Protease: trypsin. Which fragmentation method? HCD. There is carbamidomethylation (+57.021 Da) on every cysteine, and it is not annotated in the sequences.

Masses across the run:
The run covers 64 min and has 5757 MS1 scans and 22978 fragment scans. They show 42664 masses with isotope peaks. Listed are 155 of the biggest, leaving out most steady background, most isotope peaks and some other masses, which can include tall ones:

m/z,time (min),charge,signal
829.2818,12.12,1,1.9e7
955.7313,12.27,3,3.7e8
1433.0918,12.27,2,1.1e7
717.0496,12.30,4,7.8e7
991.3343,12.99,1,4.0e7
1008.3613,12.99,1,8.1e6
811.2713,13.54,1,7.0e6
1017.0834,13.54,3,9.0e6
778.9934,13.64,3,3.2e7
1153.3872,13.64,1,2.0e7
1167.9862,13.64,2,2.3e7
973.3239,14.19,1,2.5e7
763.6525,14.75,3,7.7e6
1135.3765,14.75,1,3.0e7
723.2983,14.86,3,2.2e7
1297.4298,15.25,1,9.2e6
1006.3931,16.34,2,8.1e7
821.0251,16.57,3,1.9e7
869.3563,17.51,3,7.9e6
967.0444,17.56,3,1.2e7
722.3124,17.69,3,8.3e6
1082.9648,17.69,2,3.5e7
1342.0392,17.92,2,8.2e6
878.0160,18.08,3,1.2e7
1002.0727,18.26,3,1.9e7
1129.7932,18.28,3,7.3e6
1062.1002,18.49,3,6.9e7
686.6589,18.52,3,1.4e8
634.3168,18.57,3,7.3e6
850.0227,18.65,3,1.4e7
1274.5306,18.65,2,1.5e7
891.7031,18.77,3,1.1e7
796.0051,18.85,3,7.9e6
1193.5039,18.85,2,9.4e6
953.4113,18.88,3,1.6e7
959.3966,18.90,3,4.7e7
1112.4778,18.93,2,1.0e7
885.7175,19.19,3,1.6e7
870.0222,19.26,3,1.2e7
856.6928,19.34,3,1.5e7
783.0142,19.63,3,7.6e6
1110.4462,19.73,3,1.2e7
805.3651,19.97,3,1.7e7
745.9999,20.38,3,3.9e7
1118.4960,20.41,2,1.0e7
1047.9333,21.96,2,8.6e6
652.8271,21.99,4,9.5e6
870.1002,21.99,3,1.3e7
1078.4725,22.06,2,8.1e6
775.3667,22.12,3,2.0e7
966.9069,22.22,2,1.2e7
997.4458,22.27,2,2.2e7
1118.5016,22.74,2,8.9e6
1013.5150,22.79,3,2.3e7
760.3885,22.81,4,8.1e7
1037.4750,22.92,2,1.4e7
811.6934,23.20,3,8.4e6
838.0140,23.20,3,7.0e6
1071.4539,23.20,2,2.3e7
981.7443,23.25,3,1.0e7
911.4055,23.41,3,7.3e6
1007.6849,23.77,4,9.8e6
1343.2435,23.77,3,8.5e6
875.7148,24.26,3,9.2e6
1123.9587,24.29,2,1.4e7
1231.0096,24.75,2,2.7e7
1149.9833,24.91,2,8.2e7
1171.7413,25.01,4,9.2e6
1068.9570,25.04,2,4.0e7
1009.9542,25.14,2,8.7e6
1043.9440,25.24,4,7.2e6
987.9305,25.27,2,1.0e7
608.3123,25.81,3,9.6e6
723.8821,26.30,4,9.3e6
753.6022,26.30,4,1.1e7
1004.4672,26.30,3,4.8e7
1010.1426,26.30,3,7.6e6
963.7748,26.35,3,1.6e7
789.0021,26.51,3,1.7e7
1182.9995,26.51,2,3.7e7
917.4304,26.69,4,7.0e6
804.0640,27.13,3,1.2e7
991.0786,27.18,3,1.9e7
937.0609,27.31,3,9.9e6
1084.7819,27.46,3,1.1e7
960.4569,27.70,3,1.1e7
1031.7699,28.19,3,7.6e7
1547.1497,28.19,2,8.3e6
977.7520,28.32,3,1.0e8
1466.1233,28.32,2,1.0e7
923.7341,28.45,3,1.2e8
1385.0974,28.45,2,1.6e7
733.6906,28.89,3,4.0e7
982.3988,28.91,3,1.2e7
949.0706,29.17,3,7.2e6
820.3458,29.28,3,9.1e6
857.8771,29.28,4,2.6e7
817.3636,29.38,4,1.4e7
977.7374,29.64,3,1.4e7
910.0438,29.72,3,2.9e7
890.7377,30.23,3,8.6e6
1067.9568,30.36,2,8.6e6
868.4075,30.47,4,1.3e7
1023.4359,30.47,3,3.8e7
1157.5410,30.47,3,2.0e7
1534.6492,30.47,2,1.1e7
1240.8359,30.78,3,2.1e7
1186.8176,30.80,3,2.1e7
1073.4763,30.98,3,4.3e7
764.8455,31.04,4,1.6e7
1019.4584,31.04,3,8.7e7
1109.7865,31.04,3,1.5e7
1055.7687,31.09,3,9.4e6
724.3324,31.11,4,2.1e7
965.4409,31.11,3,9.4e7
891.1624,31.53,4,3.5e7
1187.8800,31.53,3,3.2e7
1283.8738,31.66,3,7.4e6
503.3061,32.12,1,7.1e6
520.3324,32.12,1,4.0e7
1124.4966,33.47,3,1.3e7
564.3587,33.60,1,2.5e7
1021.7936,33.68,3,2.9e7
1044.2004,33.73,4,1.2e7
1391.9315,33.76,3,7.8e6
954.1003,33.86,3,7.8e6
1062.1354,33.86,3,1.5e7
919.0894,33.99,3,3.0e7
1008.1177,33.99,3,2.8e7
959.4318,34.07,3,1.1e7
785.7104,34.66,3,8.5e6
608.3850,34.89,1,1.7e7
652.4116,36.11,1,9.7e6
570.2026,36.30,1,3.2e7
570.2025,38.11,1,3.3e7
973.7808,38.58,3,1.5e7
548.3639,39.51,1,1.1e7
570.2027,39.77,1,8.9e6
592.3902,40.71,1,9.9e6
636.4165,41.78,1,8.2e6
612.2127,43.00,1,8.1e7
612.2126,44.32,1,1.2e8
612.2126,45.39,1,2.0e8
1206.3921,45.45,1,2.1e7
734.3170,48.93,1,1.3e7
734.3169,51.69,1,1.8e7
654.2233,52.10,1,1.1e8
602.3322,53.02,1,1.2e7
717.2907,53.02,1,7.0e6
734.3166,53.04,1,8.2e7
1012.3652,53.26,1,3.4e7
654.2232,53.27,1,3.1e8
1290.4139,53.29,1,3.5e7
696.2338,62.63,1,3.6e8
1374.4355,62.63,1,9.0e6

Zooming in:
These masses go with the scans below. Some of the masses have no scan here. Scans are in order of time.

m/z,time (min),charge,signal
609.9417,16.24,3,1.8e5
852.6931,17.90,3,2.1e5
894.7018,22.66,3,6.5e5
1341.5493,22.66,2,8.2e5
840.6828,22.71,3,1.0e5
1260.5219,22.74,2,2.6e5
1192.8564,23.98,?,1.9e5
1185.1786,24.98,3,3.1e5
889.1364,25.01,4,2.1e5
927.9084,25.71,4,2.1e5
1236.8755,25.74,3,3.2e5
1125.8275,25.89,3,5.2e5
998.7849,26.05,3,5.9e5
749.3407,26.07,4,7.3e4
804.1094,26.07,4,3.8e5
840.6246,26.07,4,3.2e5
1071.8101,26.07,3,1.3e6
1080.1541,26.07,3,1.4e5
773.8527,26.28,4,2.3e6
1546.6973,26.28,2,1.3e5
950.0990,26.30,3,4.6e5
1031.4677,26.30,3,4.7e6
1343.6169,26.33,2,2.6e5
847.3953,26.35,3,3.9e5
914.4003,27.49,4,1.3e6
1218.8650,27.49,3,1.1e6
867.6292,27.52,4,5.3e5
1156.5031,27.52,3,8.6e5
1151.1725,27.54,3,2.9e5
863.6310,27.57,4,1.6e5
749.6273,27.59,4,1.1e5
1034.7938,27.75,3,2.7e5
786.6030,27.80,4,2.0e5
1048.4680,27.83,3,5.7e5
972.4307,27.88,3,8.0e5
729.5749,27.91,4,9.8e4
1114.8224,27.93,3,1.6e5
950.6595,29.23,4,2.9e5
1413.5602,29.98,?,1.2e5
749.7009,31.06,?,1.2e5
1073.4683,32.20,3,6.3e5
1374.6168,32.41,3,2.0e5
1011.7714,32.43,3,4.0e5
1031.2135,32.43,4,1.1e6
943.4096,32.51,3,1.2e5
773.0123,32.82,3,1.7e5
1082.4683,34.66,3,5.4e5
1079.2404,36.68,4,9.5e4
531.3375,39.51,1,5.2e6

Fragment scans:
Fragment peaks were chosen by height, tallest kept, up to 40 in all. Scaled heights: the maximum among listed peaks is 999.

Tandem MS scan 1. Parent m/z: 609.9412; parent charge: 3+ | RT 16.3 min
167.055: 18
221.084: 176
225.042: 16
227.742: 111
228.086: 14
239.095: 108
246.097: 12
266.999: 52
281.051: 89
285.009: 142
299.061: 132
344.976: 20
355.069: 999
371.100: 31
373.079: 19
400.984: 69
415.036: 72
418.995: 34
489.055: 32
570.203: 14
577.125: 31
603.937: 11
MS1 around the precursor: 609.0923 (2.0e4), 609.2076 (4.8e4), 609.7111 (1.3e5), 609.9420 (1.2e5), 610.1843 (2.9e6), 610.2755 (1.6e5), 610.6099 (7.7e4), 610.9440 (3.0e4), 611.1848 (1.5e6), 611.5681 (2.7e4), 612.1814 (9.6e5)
Peaks accounted for: precursor-H2O^3+ 603.937
First choice: SNSQENVEASHPSQDAK 0.60

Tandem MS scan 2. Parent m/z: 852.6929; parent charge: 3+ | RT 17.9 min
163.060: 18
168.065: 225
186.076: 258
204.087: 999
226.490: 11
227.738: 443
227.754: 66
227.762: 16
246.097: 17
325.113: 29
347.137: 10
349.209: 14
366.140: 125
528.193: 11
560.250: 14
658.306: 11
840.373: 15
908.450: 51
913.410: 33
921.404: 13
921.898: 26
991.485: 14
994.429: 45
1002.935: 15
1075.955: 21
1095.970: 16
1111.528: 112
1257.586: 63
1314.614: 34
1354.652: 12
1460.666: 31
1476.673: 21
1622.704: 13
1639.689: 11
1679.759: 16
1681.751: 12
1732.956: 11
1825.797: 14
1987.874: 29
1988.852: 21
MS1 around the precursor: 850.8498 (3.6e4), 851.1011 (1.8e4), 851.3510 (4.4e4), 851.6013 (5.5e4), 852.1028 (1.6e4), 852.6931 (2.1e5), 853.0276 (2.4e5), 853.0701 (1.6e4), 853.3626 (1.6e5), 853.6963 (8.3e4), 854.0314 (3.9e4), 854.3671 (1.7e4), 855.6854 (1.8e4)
Peaks accounted for: ox HexNAc-2H2O 168.065 | ox HexNAc-H2O 186.076 | ox HexNAc 204.087 | b3 347.137 | y3 349.209 | ox HexHexNAc 366.140 | ox Hex2HexNAc 528.193 | b5 560.250 | Y0 908.450 | Y1 1111.528 | Y1+Fuc 1257.586 | Y2 1314.614 | Y2+Fuc 1460.666 | Y3 1476.673
First choice: SCVN[Glycan:HexNAc5Hex3Fuc1]VTTK 0.90

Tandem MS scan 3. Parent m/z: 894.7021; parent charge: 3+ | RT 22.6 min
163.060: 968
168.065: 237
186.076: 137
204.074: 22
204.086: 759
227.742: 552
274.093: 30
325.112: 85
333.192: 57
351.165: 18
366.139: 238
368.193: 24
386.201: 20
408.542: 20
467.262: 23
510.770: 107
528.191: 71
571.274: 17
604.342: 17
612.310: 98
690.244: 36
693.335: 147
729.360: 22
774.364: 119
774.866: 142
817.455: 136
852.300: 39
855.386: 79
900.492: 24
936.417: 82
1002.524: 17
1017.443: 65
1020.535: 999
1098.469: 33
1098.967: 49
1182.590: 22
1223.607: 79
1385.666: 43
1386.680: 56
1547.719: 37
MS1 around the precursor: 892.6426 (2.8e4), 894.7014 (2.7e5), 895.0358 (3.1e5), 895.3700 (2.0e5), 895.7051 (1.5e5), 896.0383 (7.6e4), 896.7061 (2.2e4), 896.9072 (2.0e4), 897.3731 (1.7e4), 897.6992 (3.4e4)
Peaks accounted for: ox HexNAc-2H2O 168.065 | ox HexNAc-H2O 186.076 | ox HexNAc 204.086 | y2 333.192 | ox HexHexNAc 366.139 | b4-H2O 368.193 | b4 386.201 | Y2^3+ 408.542 | b5-H2O 467.262 | Y1^2+ 510.770 | ox Hex2HexNAc 528.191 | y5 604.342 | Y2^2+ 612.310 | Y3^2+ 693.335 | Y4^2+ 774.364 | Y4^2+ iso1 774.866 | Y0 817.455 | Y5^2+ 855.386 | Y1 1020.535 | Y2 1223.607 | Y3 1385.666 | Y3 iso1 1386.680 | Y4 1547.719
First choice: VN[Glycan:HexNAc2Hex9]ATVWK 0.90

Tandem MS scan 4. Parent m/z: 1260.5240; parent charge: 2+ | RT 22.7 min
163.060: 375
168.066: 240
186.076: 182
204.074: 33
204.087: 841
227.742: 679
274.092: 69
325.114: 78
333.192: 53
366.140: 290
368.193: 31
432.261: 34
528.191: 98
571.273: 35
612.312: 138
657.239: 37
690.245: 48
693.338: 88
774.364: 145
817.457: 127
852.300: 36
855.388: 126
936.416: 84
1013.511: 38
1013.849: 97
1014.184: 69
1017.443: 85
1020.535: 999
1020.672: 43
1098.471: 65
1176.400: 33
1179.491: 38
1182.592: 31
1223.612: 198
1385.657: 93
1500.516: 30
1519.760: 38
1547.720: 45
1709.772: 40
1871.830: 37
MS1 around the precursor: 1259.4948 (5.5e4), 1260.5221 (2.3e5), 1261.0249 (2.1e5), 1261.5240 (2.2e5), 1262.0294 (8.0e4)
Peaks accounted for: ox HexNAc-2H2O 168.066 | ox HexNAc-H2O 186.076 | ox HexNAc 204.087 | y2 333.192 | ox HexHexNAc 366.140 | b4-H2O 368.193 | y3 432.261 | ox Hex2HexNAc 528.191 | Y2^2+ 612.312 | Y3^2+ 693.338 | Y4^2+ 774.364 | Y0 817.457 | Y5^2+ 855.388 | Y1 1020.535 | Y2 1223.612 | Y3 1385.657 | Y4 1547.720 | Y5 1709.772
First choice: VN[Glycan:HexNAc2Hex8]ATVWK 0.90

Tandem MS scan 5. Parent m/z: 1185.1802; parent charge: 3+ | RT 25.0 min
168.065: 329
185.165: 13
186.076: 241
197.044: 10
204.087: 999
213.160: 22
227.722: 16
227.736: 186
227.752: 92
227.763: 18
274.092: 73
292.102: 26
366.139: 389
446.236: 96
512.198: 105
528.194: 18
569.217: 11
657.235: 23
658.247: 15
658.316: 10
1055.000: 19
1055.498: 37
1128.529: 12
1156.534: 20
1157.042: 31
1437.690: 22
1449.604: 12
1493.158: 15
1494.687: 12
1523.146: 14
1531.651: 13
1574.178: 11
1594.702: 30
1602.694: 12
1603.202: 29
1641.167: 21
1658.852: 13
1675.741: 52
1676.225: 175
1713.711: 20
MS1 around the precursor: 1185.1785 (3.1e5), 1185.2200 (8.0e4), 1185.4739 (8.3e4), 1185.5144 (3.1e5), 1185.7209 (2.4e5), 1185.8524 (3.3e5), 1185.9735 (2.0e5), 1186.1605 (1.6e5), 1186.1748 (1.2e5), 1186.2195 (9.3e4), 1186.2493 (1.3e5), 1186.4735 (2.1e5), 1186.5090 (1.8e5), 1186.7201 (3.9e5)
Peaks accounted for: -
First choice: not identified

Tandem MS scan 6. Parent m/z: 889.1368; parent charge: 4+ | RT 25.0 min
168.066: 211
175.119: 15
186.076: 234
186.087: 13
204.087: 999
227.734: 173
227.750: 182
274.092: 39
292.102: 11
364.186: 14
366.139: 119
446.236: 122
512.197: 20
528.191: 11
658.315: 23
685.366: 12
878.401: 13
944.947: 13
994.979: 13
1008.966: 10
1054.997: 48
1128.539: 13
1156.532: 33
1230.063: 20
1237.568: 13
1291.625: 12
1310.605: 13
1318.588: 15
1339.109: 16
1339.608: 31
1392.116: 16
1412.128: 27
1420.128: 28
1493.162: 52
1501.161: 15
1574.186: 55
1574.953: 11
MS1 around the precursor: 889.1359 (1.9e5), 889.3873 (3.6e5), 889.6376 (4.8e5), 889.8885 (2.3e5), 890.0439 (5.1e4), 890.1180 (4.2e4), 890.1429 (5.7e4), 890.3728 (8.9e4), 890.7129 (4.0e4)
Peaks accounted for: ox HexNAc-2H2O 168.066 | y1 175.119 | ox HexNAc-H2O 186.076 | int AN 186.087 | ox HexNAc 204.087 | b3 364.186 | ox HexHexNAc 366.139 | y4 446.236 | ox HexHexNAcFuc 512.197 | ox Hex2HexNAc 528.191 | y6 658.315 | b6 685.366 | y8 878.401 | Y1^2+ 1054.997 | Y2^2+ 1156.532 | Y3^2+ 1237.568 | Y4^2+ 1318.588
First choice: TVYLHANQTGYPDPSSR plus an N-glycan near 1648 Da; its composition is open 0.90

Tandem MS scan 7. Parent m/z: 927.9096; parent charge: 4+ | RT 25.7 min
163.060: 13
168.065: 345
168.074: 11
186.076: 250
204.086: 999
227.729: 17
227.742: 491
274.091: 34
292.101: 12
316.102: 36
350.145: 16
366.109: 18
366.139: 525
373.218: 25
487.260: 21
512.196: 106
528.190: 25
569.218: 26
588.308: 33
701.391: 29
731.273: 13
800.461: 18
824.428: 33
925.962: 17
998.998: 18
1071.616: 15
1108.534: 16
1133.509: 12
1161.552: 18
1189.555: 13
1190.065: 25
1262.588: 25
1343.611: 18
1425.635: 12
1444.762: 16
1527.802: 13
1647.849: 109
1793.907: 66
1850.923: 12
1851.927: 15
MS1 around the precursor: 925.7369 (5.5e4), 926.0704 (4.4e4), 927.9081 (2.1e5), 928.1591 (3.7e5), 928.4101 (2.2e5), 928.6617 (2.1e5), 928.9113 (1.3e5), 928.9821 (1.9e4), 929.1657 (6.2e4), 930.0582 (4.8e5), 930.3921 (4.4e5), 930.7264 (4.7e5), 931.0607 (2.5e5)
Peaks accounted for: ox HexNAc-2H2O 168.065 | b2-H2O 168.074 | ox HexNAc-H2O 186.076 | ox HexNAc 204.086 | ox NeuAc-H2O 274.091 | ox NeuAc 292.101 | ox HexHexNAc 366.139 | y3 373.218 | y4 487.260 | ox HexHexNAcFuc 512.196 | ox Hex2HexNAc 528.190 | y5 588.308 | y6 701.391 | y7 800.461 | Y1^2+ 824.428 | Y2^2+ 925.962 | Y2+Fuc^2+ 998.998 | y10 1071.616 | Y0 1444.762 | Y1 1647.849 | Y1+Fuc 1793.907 | Y2 1850.923 | Y2 iso1 1851.927
First choice: AN[Glycan:HexNAc5Hex5Fuc1NeuAc1]STGTLVITNPTR selected as M+1 0.90

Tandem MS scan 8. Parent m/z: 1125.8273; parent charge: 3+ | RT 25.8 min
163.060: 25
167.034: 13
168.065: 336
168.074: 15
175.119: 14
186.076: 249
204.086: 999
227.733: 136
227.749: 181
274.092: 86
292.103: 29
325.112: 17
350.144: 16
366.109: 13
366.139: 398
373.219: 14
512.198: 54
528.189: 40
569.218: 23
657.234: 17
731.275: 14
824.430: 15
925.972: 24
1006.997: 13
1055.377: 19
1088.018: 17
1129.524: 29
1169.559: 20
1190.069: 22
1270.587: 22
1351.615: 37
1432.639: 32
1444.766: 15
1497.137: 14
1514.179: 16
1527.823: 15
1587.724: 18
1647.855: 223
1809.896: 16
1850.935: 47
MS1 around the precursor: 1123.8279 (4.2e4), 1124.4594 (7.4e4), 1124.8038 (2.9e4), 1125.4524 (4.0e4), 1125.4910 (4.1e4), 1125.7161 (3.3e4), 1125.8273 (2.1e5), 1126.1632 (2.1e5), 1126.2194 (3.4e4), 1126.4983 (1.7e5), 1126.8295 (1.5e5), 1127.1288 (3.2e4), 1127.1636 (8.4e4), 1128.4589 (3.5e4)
Peaks accounted for: -
First choice: not identified

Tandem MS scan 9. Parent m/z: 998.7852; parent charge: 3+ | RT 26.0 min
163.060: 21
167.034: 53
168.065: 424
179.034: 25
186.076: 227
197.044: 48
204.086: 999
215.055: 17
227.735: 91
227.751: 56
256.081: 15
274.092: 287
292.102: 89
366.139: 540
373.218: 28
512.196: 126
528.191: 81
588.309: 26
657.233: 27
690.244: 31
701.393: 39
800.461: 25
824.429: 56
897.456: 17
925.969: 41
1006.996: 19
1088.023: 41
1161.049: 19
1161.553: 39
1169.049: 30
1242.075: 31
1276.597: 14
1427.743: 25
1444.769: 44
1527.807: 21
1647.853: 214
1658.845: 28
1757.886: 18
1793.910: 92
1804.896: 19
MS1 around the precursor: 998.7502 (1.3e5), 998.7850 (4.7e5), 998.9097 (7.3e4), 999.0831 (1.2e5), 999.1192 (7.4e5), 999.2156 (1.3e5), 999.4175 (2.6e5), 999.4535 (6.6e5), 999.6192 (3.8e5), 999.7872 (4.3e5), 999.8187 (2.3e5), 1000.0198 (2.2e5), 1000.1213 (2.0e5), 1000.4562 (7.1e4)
Peaks accounted for: ox HexNAc-2H2O 168.065 | ox HexNAc-H2O 186.076 | ox HexNAc 204.086 | ox HexHexNAc 366.139 | y3 373.218 | ox HexHexNAcFuc 512.196 | ox Hex2HexNAc 528.191 | y5 588.309 | y6 701.393 | y7 800.461 | Y1^2+ 824.429 | Y1+Fuc^2+ 897.456 | Y2^2+ 925.969 | Y3^2+ 1006.996 | Y4^2+ 1088.023 | Y5^2+ 1169.049 | Y0 1444.769 | Y1 1647.853 | Y1+Fuc 1793.910
First choice: ANSTGTLVITNPTR, glycosylated (about 1550 Da of glycan, composition uncertain) 0.90

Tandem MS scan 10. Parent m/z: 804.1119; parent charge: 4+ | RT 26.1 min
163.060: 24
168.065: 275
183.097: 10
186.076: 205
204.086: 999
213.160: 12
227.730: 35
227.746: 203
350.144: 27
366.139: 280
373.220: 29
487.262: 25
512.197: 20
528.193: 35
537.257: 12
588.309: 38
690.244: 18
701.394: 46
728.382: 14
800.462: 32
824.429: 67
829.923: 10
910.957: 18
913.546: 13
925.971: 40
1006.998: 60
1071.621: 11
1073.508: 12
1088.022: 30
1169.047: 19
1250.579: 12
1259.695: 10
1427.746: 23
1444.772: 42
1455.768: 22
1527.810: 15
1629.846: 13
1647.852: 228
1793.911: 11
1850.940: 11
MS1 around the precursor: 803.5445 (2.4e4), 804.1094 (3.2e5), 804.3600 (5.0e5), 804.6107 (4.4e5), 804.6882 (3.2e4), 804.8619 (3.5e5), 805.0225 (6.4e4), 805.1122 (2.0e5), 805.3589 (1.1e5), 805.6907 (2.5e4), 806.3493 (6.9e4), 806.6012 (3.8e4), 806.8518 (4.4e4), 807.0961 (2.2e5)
Peaks accounted for: ox HexNAc-2H2O 168.065 | ox HexNAc-H2O 186.076 | ox HexNAc 204.086 | int LV 213.160 | ox HexHexNAc 366.139 | y3 373.220 | y4 487.262 | ox HexHexNAcFuc 512.197 | ox Hex2HexNAc 528.193 | y5 588.309 | y6 701.394 | y7 800.462 | Y1^2+ 824.429 | y8 913.546 | Y2^2+ 925.971 | Y3^2+ 1006.998 | y10 1071.621 | Y4^2+ 1088.022 | Y5^2+ 1169.047 | y12 1259.695 | Y0 1444.772 | Y1 1647.852 | Y1+Fuc 1793.911 | Y2 1850.940
First choice: AN[Glycan:HexNAc4Hex5Fuc1]STGTLVITNPTR 0.90

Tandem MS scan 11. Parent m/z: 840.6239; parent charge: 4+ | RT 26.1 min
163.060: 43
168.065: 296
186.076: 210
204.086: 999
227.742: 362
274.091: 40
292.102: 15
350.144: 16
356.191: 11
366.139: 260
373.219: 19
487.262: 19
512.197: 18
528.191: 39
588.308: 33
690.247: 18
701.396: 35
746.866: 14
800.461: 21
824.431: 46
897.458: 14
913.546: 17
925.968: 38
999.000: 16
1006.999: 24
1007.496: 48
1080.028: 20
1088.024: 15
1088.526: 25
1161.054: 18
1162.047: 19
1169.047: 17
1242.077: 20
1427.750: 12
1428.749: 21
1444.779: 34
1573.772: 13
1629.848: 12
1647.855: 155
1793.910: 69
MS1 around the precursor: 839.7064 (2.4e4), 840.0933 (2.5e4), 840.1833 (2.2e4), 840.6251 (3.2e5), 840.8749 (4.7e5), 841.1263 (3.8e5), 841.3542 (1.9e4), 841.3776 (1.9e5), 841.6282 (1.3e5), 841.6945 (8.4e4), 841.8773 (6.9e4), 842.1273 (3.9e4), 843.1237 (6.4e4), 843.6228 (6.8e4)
Peaks accounted for: ox HexNAc-2H2O 168.065 | ox HexNAc-H2O 186.076 | ox HexNAc 204.086 | y3-NH3 356.191 | ox HexHexNAc 366.139 | y3 373.219 | y4 487.262 | ox HexHexNAcFuc 512.197 | ox Hex2HexNAc 528.191 | y5 588.308 | y6 701.396 | y7 800.461 | Y1^2+ 824.431 | Y1+Fuc^2+ 897.458 | y8 913.546 | Y2^2+ 925.968 | Y2+Fuc^2+ 999.000 | Y3^2+ 1006.999 | Y3^2+ iso1 1007.496 | Y4^2+ 1088.024 | Y4^2+ iso1 1088.526 | Y5^2+ 1169.047 | Y0 1444.779 | Y1 1647.855 | Y1+Fuc 1793.910
First choice: ANSTGTLVITNPTR carrying about 1915 Da of N-glycan of unsettled composition 0.90

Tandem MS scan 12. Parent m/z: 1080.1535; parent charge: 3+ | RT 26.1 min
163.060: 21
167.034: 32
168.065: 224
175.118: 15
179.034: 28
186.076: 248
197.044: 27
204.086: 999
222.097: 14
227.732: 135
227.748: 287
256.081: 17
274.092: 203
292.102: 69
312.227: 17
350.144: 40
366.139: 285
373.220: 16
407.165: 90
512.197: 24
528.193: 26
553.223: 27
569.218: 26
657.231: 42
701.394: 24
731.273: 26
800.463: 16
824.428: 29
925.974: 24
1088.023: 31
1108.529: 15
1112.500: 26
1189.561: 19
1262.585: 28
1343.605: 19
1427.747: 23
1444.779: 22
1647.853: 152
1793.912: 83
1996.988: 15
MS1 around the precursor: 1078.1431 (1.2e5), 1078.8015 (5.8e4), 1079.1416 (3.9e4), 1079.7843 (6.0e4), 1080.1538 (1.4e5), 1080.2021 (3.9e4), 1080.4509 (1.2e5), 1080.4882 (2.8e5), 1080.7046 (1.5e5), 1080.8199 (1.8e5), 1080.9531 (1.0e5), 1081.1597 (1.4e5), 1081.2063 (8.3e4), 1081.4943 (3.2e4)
Peaks accounted for: ox HexNAc-2H2O 168.065 | y1 175.118 | ox HexNAc-H2O 186.076 | ox HexNAc 204.086 | ox HexHexNAc 366.139 | y3 373.220 | ox HexHexNAcFuc 512.197 | ox Hex2HexNAc 528.193 | y6 701.394 | y7 800.463 | Y1^2+ 824.428 | Y2^2+ 925.974 | Y4^2+ 1088.023 | Y0 1444.779 | Y1 1647.853 | Y1+Fuc 1793.912 | Y2+Fuc 1996.988
First choice: ANSTGTLVITNPTR, glycosylated (about 1794 Da of glycan, composition uncertain) 0.90

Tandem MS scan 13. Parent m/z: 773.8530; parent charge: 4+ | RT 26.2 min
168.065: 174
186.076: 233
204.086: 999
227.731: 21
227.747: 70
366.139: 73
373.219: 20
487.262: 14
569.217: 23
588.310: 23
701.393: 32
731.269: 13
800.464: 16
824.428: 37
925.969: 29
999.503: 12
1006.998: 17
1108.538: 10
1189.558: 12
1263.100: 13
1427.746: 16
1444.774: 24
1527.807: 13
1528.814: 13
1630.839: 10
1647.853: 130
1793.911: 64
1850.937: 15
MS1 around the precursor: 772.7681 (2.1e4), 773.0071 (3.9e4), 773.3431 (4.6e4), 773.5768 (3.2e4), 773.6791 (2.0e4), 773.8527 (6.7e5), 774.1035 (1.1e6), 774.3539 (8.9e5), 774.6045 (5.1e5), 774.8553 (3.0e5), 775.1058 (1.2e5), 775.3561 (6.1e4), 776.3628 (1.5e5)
Peaks accounted for: ox HexNAc-2H2O 168.065 | ox HexNAc-H2O 186.076 | ox HexNAc 204.086 | ox HexHexNAc 366.139 | y3 373.219 | y4 487.262 | y5 588.310 | y6 701.393 | y7 800.464 | Y1^2+ 824.428 | Y2^2+ 925.969 | Y3^2+ 1006.998 | Y0 1444.774 | Y1 1647.853 | Y1+Fuc 1793.911 | Y2 1850.937
First choice: AN[Glycan:HexNAc5Hex3Fuc1]STGTLVITNPTR 0.90

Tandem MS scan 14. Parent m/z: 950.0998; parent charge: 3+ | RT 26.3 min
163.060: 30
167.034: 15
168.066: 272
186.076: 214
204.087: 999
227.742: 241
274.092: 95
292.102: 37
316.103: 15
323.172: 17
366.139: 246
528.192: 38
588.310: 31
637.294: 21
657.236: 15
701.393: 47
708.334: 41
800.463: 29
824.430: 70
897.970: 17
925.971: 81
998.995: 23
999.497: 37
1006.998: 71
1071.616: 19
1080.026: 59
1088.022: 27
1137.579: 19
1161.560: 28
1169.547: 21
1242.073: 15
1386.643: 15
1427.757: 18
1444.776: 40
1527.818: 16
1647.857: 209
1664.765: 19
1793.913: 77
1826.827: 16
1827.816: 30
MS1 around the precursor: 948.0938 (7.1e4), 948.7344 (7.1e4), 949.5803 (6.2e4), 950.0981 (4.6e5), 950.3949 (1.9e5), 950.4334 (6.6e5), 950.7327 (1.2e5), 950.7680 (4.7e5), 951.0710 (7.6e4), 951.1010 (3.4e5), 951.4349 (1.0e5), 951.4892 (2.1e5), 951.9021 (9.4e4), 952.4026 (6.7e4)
Peaks accounted for: ox HexNAc-2H2O 168.066 | ox HexNAc-H2O 186.076 | ox HexNAc 204.087 | ox HexHexNAc 366.139 | ox Hex2HexNAc 528.192 | y5 588.310 | y6 701.393 | y7 800.463 | Y1^2+ 824.430 | Y2^2+ 925.971 | Y2+Fuc^2+ 998.995 | Y2+Fuc^2+ iso1 999.497 | Y3^2+ 1006.998 | y10 1071.616 | Y4^2+ 1088.022 | Y0 1444.776 | Y1 1647.857 | Y1+Fuc 1793.913
First choice: ANSTGTLVITNPTR with an N-glycan of about 1404 Da, composition not settled 0.90

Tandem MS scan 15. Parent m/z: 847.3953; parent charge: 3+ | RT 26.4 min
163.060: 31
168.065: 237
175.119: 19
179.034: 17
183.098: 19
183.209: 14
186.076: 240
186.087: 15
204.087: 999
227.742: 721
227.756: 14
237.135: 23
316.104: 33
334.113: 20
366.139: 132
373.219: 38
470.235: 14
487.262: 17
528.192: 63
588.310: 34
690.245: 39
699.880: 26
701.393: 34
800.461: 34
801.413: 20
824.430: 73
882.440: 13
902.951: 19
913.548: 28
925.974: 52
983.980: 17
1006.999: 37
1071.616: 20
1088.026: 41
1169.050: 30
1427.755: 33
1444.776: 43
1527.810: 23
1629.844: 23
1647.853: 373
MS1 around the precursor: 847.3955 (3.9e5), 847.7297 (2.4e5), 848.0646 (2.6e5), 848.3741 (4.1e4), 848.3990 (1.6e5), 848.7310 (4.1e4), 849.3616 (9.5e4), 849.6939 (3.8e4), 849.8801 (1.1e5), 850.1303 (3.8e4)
Peaks accounted for: ox HexNAc-2H2O 168.065 | y1 175.119 | ox HexNAc-H2O 186.076 | b2 186.087 | ox HexNAc 204.087 | ox HexHexNAc 366.139 | y3 373.219 | y4-NH3 470.235 | y4 487.262 | ox Hex2HexNAc 528.192 | y5 588.310 | y6 701.393 | y7 800.461 | Y1^2+ 824.430 | y8 913.548 | Y2^2+ 925.974 | Y3^2+ 1006.999 | y10 1071.616 | Y4^2+ 1088.026 | Y5^2+ 1169.050 | Y0 1444.776 | Y1 1647.853
First choice: AN[Glycan:HexNAc3Hex3]STGTLVITNPTR 0.90

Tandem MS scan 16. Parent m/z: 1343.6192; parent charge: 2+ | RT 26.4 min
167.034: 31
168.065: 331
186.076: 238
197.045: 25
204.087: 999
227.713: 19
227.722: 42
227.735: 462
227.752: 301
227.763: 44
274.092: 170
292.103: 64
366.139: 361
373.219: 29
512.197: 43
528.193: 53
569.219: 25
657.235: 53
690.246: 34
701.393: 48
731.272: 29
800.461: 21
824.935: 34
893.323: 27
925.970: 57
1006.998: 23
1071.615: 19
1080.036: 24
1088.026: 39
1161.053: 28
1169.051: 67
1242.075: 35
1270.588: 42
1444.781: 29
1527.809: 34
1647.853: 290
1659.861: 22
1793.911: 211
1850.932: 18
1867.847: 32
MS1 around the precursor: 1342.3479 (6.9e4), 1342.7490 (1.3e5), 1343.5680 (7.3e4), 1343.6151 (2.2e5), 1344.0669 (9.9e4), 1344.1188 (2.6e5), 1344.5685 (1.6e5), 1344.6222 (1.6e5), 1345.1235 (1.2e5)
Peaks accounted for: ox HexNAc-2H2O 168.065 | ox HexNAc-H2O 186.076 | ox HexNAc 204.087 | ox HexHexNAc 366.139 | y3 373.219 | ox HexHexNAcFuc 512.197 | ox Hex2HexNAc 528.193 | y6 701.393 | y7 800.461 | Y2^2+ 925.970 | Y3^2+ 1006.998 | y10 1071.615 | Y4^2+ 1088.026 | Y5^2+ 1169.051 | Y0 1444.781 | Y1 1647.853 | Y1+Fuc 1793.911 | Y2 1850.932
First choice: ANSTGTLVITNPTR carrying about 1241 Da of N-glycan of unsettled composition 0.90

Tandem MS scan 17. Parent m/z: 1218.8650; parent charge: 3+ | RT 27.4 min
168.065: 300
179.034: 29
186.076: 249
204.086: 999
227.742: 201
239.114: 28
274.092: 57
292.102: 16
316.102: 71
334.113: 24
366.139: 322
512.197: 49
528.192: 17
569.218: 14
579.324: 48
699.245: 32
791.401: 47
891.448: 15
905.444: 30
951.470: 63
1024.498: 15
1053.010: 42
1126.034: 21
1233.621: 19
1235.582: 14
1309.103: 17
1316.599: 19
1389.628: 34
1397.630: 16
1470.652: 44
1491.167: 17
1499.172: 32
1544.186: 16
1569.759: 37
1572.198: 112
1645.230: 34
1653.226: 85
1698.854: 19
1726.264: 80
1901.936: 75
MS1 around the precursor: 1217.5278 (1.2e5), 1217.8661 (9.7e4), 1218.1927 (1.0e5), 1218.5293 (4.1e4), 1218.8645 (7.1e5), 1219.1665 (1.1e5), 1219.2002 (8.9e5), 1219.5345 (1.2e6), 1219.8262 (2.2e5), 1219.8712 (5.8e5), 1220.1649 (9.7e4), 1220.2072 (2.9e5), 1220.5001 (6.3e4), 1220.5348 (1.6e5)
Peaks accounted for: ox HexNAc-2H2O 168.065 | ox HexNAc-H2O 186.076 | ox HexNAc 204.086 | b2 239.114 | ox HexHexNAc 366.139 | ox HexHexNAcFuc 512.197 | ox Hex2HexNAc 528.192 | y4 579.324 | y6 791.401 | y7 905.444 | Y1^2+ 951.470 | Y1+Fuc^2+ 1024.498 | Y2^2+ 1053.010 | Y2+Fuc^2+ 1126.034 | b11 1233.621 | Y0 1698.854 | Y1 1901.936
First choice: THNLTNLNPDLQYR, glycosylated (about 1956 Da of glycan, composition uncertain) 0.90

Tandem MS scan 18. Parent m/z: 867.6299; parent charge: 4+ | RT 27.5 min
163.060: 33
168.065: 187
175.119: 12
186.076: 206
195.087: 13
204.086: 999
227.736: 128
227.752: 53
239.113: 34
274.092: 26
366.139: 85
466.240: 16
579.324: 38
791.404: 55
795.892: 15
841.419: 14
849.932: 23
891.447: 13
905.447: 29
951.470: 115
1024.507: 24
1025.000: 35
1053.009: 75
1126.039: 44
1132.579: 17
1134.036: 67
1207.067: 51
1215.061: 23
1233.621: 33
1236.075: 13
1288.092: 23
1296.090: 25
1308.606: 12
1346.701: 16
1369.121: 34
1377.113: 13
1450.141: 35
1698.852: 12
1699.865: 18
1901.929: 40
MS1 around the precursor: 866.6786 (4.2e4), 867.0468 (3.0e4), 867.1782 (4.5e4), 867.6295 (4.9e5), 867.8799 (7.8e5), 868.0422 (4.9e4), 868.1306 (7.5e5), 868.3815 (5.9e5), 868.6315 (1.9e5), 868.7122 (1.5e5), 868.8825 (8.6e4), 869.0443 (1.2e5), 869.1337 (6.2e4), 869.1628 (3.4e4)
Peaks accounted for: ox HexNAc-2H2O 168.065 | y1 175.119 | ox HexNAc-H2O 186.076 | ox HexNAc 204.086 | b2 239.113 | ox HexHexNAc 366.139 | b4 466.240 | y4 579.324 | y6 791.404 | Y0^2+ 849.932 | y7 905.447 | Y1^2+ 951.470 | Y1+Fuc^2+ 1024.507 | Y2^2+ 1053.009 | Y2+Fuc^2+ 1126.039 | y9 1132.579 | Y3^2+ 1134.036 | Y4^2+ 1215.061 | b11 1233.621 | Y5^2+ 1296.090 | y11 1346.701 | Y0 1698.852 | Y0 iso1 1699.865 | Y1 1901.929
First choice: THN[Glycan:HexNAc4Hex5Fuc1]LTNLNPDLQYR 0.90

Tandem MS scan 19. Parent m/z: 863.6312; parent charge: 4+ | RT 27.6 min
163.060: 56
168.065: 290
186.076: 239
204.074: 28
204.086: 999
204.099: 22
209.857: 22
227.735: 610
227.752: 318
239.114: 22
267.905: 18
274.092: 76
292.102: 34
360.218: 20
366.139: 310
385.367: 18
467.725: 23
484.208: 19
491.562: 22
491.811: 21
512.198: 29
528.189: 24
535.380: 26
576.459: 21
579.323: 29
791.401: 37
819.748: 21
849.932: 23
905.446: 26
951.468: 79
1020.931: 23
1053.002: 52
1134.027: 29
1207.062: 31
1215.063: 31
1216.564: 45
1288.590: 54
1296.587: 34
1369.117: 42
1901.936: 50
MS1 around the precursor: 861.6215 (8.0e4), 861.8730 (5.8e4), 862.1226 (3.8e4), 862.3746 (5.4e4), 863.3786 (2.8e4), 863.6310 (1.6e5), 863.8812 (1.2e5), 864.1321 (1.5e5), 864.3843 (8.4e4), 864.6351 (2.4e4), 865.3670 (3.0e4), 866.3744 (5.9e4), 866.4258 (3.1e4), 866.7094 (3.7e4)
Peaks accounted for: ox HexNAc-2H2O 168.065 | ox HexNAc-H2O 186.076 | ox HexNAc 204.086 | b2 239.114 | ox HexHexNAc 366.139 | ox HexHexNAcFuc 512.198 | ox Hex2HexNAc 528.189 | y4 579.323 | y6 791.401 | Y0^2+ 849.932 | y7 905.446 | Y1^2+ 951.468 | Y2^2+ 1053.002 | Y3^2+ 1134.027 | Y4^2+ 1215.063 | Y1 1901.936
First choice: THNLTNLNPDLQYR plus an N-glycan near 1753 Da; its composition is open 0.90

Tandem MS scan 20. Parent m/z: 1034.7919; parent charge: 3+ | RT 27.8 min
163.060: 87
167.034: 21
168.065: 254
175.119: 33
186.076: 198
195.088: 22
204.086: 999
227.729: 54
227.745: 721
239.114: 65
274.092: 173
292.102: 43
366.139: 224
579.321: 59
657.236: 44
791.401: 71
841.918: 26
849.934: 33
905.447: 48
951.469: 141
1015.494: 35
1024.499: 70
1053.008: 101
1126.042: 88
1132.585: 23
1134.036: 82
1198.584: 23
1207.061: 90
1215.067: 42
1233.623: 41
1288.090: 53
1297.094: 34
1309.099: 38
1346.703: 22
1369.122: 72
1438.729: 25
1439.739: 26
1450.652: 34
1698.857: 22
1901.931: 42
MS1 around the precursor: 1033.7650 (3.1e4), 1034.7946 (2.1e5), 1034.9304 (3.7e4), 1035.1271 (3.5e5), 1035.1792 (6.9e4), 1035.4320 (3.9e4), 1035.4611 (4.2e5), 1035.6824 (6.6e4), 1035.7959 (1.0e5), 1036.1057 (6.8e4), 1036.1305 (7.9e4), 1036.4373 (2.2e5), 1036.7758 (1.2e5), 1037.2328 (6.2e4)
Peaks accounted for: ox HexNAc-2H2O 168.065 | y1 175.119 | ox HexNAc-H2O 186.076 | ox HexNAc 204.086 | b2 239.114 | ox HexHexNAc 366.139 | y4 579.321 | y6 791.401 | Y0^2+ 849.934 | y7 905.447 | Y1^2+ 951.469 | Y1+Fuc^2+ 1024.499 | Y2^2+ 1053.008 | Y2+Fuc^2+ 1126.042 | Y3^2+ 1134.036 | Y4^2+ 1215.067 | b11 1233.623 | y11 1346.703 | Y0 1698.857 | Y1 1901.931
First choice: THNLTNLNPDLQYR with an N-glycan of about 1404 Da, composition not settled 0.90

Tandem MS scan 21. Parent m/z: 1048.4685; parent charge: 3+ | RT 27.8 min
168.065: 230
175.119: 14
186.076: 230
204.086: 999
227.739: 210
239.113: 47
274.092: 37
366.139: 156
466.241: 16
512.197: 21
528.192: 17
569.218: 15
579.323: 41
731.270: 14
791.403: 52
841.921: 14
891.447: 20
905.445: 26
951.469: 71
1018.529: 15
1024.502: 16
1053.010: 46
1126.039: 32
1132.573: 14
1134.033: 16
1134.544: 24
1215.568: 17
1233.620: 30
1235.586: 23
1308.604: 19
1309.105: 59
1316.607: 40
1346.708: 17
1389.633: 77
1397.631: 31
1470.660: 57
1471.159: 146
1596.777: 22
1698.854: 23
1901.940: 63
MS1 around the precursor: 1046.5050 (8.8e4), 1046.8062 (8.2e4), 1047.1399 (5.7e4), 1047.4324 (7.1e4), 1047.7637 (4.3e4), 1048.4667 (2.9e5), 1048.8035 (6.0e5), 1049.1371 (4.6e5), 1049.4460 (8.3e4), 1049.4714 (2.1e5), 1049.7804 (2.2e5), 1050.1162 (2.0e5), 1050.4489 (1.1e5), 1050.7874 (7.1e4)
Peaks accounted for: ox HexNAc-2H2O 168.065 | y1 175.119 | ox HexNAc-H2O 186.076 | ox HexNAc 204.086 | b2 239.113 | ox HexHexNAc 366.139 | b4 466.241 | ox HexHexNAcFuc 512.197 | ox Hex2HexNAc 528.192 | y4 579.323 | y6 791.403 | y7 905.445 | Y1^2+ 951.469 | y8 1018.529 | Y1+Fuc^2+ 1024.502 | Y2^2+ 1053.010 | Y2+Fuc^2+ 1126.039 | y9 1132.573 | Y3^2+ 1134.033 | Y3^2+ iso1 1134.544 | b11 1233.620 | y11 1346.708 | Y0 1698.854 | Y1 1901.940
First choice: THN[Glycan:HexNAc4Hex3Fuc1]LTNLNPDLQYR 0.90

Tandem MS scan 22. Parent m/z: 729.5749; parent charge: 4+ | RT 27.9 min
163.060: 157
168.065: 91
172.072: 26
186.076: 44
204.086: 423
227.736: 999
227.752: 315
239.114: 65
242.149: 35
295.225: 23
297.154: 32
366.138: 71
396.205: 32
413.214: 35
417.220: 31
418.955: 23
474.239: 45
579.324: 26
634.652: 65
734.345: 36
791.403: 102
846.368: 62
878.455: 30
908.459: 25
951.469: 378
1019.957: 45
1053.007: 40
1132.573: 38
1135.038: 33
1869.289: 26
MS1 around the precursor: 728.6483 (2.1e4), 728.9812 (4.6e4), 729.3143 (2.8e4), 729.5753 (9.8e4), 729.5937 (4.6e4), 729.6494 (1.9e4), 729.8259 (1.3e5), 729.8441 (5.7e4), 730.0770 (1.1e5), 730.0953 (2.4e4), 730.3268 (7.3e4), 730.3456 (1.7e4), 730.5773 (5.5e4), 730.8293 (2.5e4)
Peaks accounted for: ox HexNAc-2H2O 168.065 | ox HexNAc-H2O 186.076 | ox HexNAc 204.086 | b2 239.114 | int LQ 242.149 | ox HexHexNAc 366.138 | y6^2+ 396.205 | y4 579.324 | Y1^3+ 634.652 | y6 791.403 | b8 908.459 | Y1^2+ 951.469 | Y2^2+ 1053.007 | y9 1132.573
First choice: THN[Glycan:HexNAc2Hex5]LTNLNPDLQYR 0.90

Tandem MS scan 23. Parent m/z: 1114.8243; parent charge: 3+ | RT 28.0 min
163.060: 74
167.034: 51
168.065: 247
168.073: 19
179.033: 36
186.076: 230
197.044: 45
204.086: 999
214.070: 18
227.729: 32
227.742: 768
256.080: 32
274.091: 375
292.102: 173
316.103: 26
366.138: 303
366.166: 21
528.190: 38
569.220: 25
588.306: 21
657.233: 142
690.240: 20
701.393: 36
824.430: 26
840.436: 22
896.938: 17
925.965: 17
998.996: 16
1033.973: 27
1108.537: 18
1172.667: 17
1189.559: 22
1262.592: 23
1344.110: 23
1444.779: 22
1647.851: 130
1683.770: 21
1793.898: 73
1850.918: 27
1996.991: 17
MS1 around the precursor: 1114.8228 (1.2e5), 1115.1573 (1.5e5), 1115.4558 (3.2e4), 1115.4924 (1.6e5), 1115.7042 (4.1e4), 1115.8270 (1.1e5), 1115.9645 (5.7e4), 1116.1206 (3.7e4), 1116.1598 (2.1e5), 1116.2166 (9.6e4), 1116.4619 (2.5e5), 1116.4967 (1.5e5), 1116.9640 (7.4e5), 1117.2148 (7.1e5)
Peaks accounted for: ox HexNAc-2H2O 168.065 | ox HexNAc-H2O 186.076 | ox HexNAc 204.086 | ox NeuAc-H2O 274.091 | ox NeuAc 292.102 | ox HexHexNAc 366.138 | ox Hex2HexNAc 528.190 | y5 588.306 | ox HexHexNAcNeuAc 657.233 | y6 701.393 | Y1^2+ 824.430 | b9-NH3 840.436 | Y2^2+ 925.965 | Y2+Fuc^2+ 998.996 | y11 1172.667 | Y0 1444.779 | Y1 1647.851 | Y1+Fuc 1793.898 | Y2 1850.918 | Y2+Fuc 1996.991
First choice: AN[Glycan:HexNAc4Hex4Fuc1NeuAc1]STGTLVITNPTR 0.90

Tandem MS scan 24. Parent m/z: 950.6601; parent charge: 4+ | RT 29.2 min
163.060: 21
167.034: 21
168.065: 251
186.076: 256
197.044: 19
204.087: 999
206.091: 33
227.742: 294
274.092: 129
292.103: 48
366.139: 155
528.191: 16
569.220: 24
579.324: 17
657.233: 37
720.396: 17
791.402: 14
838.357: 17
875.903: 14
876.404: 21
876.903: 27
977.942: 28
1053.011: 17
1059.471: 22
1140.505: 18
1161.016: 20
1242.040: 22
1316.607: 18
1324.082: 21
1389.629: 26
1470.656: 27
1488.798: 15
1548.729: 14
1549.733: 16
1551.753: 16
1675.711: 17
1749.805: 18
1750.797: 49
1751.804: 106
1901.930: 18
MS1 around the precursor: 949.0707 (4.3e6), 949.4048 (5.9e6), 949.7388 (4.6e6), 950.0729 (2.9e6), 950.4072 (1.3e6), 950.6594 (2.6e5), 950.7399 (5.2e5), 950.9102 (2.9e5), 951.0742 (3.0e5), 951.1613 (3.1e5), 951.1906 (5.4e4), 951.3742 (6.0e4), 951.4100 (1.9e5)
Peaks accounted for: -
First choice: none found

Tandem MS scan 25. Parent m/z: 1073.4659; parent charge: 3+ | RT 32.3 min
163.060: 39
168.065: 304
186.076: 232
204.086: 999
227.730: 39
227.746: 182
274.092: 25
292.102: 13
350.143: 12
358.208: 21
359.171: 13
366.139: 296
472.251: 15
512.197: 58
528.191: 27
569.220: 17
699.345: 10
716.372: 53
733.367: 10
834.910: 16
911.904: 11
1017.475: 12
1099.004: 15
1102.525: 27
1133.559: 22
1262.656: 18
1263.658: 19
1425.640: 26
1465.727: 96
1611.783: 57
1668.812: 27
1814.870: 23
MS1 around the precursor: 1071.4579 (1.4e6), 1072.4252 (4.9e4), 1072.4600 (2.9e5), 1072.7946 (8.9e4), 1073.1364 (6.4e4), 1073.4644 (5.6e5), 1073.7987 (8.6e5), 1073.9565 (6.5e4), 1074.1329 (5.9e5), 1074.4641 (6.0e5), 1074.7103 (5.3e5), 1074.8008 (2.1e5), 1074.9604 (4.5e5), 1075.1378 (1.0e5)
Peaks accounted for: ox HexNAc-2H2O 168.065 | ox HexNAc-H2O 186.076 | ox HexNAc 204.086 | y3 358.208 | int PFN 359.171 | ox HexHexNAc 366.139 | y4 472.251 | ox HexHexNAcFuc 512.197 | ox Hex2HexNAc 528.191 | y6-NH3 699.345 | y6 716.372 | Y1^2+ 733.367 | Y2^2+ 834.910 | Y0 1262.656 | Y0 iso1 1263.658 | Y1 1465.727 | Y1+Fuc 1611.783 | Y2 1668.812 | Y2+Fuc 1814.870
First choice: INFTAPFNPNK plus an N-glycan near 1956 Da; its composition is open 0.90

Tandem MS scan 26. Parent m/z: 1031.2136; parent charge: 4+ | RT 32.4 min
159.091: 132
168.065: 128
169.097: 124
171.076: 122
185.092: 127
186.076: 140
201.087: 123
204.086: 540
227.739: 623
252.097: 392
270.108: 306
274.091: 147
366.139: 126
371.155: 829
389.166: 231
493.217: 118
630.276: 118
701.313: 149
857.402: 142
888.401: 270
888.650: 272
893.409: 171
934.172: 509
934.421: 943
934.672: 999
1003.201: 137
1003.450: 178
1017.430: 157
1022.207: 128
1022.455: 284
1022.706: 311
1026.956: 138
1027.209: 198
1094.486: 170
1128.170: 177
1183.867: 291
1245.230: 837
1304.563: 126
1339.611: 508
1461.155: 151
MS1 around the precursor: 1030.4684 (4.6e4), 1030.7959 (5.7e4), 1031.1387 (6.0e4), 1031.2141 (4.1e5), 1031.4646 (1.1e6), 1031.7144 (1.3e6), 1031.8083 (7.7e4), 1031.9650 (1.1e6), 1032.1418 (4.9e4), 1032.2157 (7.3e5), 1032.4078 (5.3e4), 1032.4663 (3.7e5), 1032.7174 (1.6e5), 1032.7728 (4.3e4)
Peaks accounted for: Imm-W 159.091 | b2 201.087 | b3-H2O 270.108 | b4-H2O 371.155 | b4 389.166 | y4 493.217 | y5 630.276 | y6 701.313 | y8 857.402 | y23^3+ 893.409 | y9 1017.430 | precursor-NH3^4+ 1026.956 | precursor-NH3^4+ iso1 1027.209 | y33^3+ 1183.867 | y35^3+ 1245.230 | y11 1304.563 | y23^2+ 1339.611 | y26^2+ 1461.155
First choice: [Acetyl]-ASSTPSPATSSNAGADPNTTNLRPTTYDTWCGVAHGCTR 0.90

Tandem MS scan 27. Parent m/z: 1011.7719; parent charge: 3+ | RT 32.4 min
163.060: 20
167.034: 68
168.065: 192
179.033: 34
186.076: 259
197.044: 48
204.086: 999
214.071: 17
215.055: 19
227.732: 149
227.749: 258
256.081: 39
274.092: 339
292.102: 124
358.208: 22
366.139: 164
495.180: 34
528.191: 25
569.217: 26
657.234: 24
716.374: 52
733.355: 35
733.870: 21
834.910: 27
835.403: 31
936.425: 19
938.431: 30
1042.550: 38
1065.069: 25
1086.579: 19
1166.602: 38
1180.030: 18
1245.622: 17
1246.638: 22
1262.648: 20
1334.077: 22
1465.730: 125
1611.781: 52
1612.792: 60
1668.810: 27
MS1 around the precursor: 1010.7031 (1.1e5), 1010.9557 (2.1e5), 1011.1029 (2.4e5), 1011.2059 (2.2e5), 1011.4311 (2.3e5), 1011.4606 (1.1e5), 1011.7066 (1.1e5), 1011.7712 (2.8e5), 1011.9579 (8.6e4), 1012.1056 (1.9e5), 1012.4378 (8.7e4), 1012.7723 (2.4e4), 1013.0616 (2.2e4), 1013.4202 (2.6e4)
Peaks accounted for: ox HexNAc-2H2O 168.065 | ox HexNAc-H2O 186.076 | ox HexNAc 204.086 | y3 358.208 | ox HexHexNAc 366.139 | ox Hex2HexNAc 528.191 | y6 716.374 | Y1^2+ 733.355 | Y2^2+ 834.910 | Y0 1262.648 | Y1 1465.730 | Y1+Fuc 1611.781 | Y1+Fuc iso1 1612.792 | Y2 1668.810
First choice: INFTAPFNPNK, glycosylated (about 1769 Da of glycan, composition uncertain), taking the precursor as the M+2 isotope peak 0.90

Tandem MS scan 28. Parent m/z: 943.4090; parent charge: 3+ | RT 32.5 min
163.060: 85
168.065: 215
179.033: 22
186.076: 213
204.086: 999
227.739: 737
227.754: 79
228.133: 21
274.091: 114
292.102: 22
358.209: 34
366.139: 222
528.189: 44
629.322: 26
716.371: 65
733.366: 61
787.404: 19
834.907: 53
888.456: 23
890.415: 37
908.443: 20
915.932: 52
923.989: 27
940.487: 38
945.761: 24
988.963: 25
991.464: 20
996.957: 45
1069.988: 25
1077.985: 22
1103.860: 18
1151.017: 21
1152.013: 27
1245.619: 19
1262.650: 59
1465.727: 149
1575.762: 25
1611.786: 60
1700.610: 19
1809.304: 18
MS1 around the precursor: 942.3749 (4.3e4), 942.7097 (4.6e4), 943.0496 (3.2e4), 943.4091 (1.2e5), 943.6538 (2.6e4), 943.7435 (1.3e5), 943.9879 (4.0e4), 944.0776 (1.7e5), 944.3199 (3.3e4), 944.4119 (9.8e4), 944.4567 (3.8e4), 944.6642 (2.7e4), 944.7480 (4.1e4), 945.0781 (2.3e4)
Peaks accounted for: ox HexNAc-2H2O 168.065 | ox HexNAc-H2O 186.076 | ox HexNAc 204.086 | b2 228.133 | y3 358.209 | ox HexHexNAc 366.139 | ox Hex2HexNAc 528.189 | y6 716.371 | Y1^2+ 733.366 | y7 787.404 | Y2^2+ 834.907 | y8 888.456 | Y3^2+ 915.932 | Y4^2+ 996.957 | Y5^2+ 1077.985 | Y0 1262.650 | Y1 1465.727 | Y1+Fuc 1611.786
First choice: INFTAPFNPNK carrying about 1566 Da of N-glycan of unsettled composition 0.90

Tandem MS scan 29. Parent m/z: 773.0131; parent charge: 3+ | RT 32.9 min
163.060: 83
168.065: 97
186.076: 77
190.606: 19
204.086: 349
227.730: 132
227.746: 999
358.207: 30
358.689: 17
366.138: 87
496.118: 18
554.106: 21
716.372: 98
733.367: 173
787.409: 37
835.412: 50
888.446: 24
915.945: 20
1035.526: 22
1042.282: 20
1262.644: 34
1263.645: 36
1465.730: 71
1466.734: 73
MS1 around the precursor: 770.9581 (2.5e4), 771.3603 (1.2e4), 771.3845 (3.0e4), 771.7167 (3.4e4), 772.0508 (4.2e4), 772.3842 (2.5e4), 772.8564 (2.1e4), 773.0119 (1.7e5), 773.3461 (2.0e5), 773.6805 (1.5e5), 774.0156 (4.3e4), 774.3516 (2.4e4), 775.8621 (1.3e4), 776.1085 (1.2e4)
Peaks accounted for: ox HexNAc-2H2O 168.065 | ox HexNAc-H2O 186.076 | ox HexNAc 204.086 | y3 358.207 | y6^2+ 358.689 | ox HexHexNAc 366.138 | y6 716.372 | Y1^2+ 733.367 | y7 787.409 | y9 1035.526 | Y0 1262.644 | Y0 iso1 1263.645 | Y1 1465.730 | Y1 iso1 1466.734
First choice: IN[Glycan:HexNAc2Hex4]FTAPFNPNK 0.90

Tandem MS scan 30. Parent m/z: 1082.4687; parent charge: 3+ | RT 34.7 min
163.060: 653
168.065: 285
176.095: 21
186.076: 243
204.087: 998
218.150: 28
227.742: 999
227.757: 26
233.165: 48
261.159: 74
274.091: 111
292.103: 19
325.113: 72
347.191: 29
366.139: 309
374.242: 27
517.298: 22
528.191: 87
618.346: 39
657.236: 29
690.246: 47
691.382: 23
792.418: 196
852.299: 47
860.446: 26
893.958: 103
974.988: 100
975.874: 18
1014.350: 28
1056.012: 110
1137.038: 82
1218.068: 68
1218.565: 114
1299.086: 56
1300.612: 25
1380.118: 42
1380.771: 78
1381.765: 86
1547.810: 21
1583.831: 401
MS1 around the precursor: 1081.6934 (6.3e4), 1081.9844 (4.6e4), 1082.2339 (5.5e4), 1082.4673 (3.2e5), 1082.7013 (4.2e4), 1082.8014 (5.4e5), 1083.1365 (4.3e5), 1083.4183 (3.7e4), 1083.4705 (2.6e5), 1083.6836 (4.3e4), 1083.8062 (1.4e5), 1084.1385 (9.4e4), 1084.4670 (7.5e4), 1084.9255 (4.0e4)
Peaks accounted for: ox HexNAc-2H2O 168.065 | ox HexNAc-H2O 186.076 | ox HexNAc 204.087 | y2 218.150 | a2 233.165 | b2 261.159 | y3 347.191 | ox HexHexNAc 366.139 | b3 374.242 | y5 517.298 | ox Hex2HexNAc 528.191 | y6 618.346 | Y1^2+ 792.418 | y8 860.446 | Y2^2+ 893.958 | Y3^2+ 974.988 | Y4^2+ 1056.012 | Y5^2+ 1137.038 | Y1 1583.831
First choice: IFIFNQTGIEAK plus an N-glycan near 1865 Da; its composition is open 0.90

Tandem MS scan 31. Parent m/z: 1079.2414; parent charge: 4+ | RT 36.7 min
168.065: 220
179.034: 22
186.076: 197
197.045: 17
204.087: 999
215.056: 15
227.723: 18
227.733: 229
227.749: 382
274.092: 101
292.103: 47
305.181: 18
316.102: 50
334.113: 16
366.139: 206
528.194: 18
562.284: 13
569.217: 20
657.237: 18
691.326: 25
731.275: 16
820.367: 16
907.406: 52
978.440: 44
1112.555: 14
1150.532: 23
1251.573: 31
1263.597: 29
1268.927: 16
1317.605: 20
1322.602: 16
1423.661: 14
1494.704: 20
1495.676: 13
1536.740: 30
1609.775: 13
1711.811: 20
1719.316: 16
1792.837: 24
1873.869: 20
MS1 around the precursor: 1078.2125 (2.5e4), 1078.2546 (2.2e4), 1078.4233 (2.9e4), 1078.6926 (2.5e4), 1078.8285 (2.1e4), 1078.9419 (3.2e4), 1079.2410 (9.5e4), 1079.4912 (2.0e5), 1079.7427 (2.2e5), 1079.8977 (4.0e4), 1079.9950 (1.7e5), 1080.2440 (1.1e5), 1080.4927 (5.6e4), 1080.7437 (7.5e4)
Peaks accounted for: ox HexNAc-2H2O 168.065 | ox HexNAc-H2O 186.076 | ox HexNAc 204.087 | y3 305.181 | ox HexHexNAc 366.139 | ox Hex2HexNAc 528.194 | y5 562.284 | y6 691.326 | y7 820.367 | y8 907.406 | y9 978.440 | y11 1150.532 | y12 1251.573 | y13 1322.602 | y14 1423.661 | y15 1494.704 | Y1^2+ 1536.740 | Y1+Fuc^2+ 1609.775 | Y3^2+ 1719.316
First choice: LHPNVTLDGESLVATATATASEEQEGTK, glycosylated (about 1445 Da of glycan, composition uncertain) 0.90

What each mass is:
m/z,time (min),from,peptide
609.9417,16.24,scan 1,SNSQENVEASHPSQDAK (uncertain)
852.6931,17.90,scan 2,SCVN[Glycan:HexNAc5Hex3Fuc1]VTTK
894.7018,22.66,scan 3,VN[Glycan:HexNAc2Hex9]ATVWK
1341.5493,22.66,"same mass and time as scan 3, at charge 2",VN[Glycan:HexNAc2Hex9]ATVWK
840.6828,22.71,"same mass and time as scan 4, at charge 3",VN[Glycan:HexNAc2Hex8]ATVWK
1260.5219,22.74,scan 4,VN[Glycan:HexNAc2Hex8]ATVWK
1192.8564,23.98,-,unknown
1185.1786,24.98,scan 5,unknown
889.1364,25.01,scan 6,TVYLHANQTGYPDPSSR plus an N-glycan near 1648 Da; its composition is open
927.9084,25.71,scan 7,AN[Glycan:HexNAc5Hex5Fuc1NeuAc1]STGTLVITNPTR selected as M+1
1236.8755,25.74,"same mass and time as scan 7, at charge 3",AN[Glycan:HexNAc5Hex5Fuc1NeuAc1]STGTLVITNPTR selected as M+1
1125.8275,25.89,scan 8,unknown
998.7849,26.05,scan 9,ANSTGTLVITNPTR carrying about 1550 Da of N-glycan of unsettled composition
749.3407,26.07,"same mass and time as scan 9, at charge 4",ANSTGTLVITNPTR plus an N-glycan near 1550 Da; its composition is open
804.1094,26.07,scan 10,AN[Glycan:HexNAc4Hex5Fuc1]STGTLVITNPTR
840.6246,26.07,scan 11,ANSTGTLVITNPTR carrying about 1915 Da of N-glycan of unsettled composition
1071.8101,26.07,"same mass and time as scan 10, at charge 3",AN[Glycan:HexNAc4Hex5Fuc1]STGTLVITNPTR
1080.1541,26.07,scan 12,ANSTGTLVITNPTR carrying about 1794 Da of N-glycan of unsettled composition
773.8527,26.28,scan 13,AN[Glycan:HexNAc5Hex3Fuc1]STGTLVITNPTR
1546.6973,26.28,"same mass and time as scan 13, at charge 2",AN[Glycan:HexNAc5Hex3Fuc1]STGTLVITNPTR
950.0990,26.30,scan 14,"ANSTGTLVITNPTR, glycosylated (about 1404 Da of glycan, composition uncertain)"
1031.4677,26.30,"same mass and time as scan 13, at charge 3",AN[Glycan:HexNAc5Hex3Fuc1]STGTLVITNPTR
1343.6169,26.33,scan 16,"ANSTGTLVITNPTR with an N-glycan of about 1241 Da, composition not settled"
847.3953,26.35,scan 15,AN[Glycan:HexNAc3Hex3]STGTLVITNPTR
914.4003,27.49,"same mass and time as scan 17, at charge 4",THNLTNLNPDLQYR carrying about 1956 Da of N-glycan of unsettled composition
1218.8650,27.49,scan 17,THNLTNLNPDLQYR carrying about 1956 Da of N-glycan of unsettled composition
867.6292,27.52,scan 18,THN[Glycan:HexNAc4Hex5Fuc1]LTNLNPDLQYR
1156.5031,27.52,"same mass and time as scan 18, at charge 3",THN[Glycan:HexNAc4Hex5Fuc1]LTNLNPDLQYR
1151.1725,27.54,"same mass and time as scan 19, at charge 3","THNLTNLNPDLQYR with an N-glycan of about 1753 Da, composition not settled"
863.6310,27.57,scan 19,THNLTNLNPDLQYR carrying about 1753 Da of N-glycan of unsettled composition
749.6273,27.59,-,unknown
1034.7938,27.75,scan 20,"THNLTNLNPDLQYR with an N-glycan of about 1404 Da, composition not settled"
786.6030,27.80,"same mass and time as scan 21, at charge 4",THN[Glycan:HexNAc4Hex3Fuc1]LTNLNPDLQYR
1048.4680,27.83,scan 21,THN[Glycan:HexNAc4Hex3Fuc1]LTNLNPDLQYR
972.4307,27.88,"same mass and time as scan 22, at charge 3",THN[Glycan:HexNAc2Hex5]LTNLNPDLQYR
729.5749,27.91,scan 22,THN[Glycan:HexNAc2Hex5]LTNLNPDLQYR
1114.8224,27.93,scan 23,AN[Glycan:HexNAc4Hex4Fuc1NeuAc1]STGTLVITNPTR
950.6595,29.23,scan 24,unknown
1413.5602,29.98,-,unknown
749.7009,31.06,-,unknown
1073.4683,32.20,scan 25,"INFTAPFNPNK, glycosylated (about 1956 Da of glycan, composition uncertain)"
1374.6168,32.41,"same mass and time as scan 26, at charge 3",[Acetyl]-ASSTPSPATSSNAGADPNTTNLRPTTYDTWCGVAHGCTR
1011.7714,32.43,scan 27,"INFTAPFNPNK, glycosylated (about 1769 Da of glycan, composition uncertain), taking the precursor as the M+2 isotope peak"
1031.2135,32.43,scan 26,[Acetyl]-ASSTPSPATSSNAGADPNTTNLRPTTYDTWCGVAHGCTR
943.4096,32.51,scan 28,INFTAPFNPNK carrying about 1566 Da of N-glycan of unsettled composition
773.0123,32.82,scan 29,IN[Glycan:HexNAc2Hex4]FTAPFNPNK
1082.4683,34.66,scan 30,IFIFNQTGIEAK carrying about 1865 Da of N-glycan of unsettled composition
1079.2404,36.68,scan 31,"LHPNVTLDGESLVATATATASEEQEGTK, glycosylated (about 1445 Da of glycan, composition uncertain)"
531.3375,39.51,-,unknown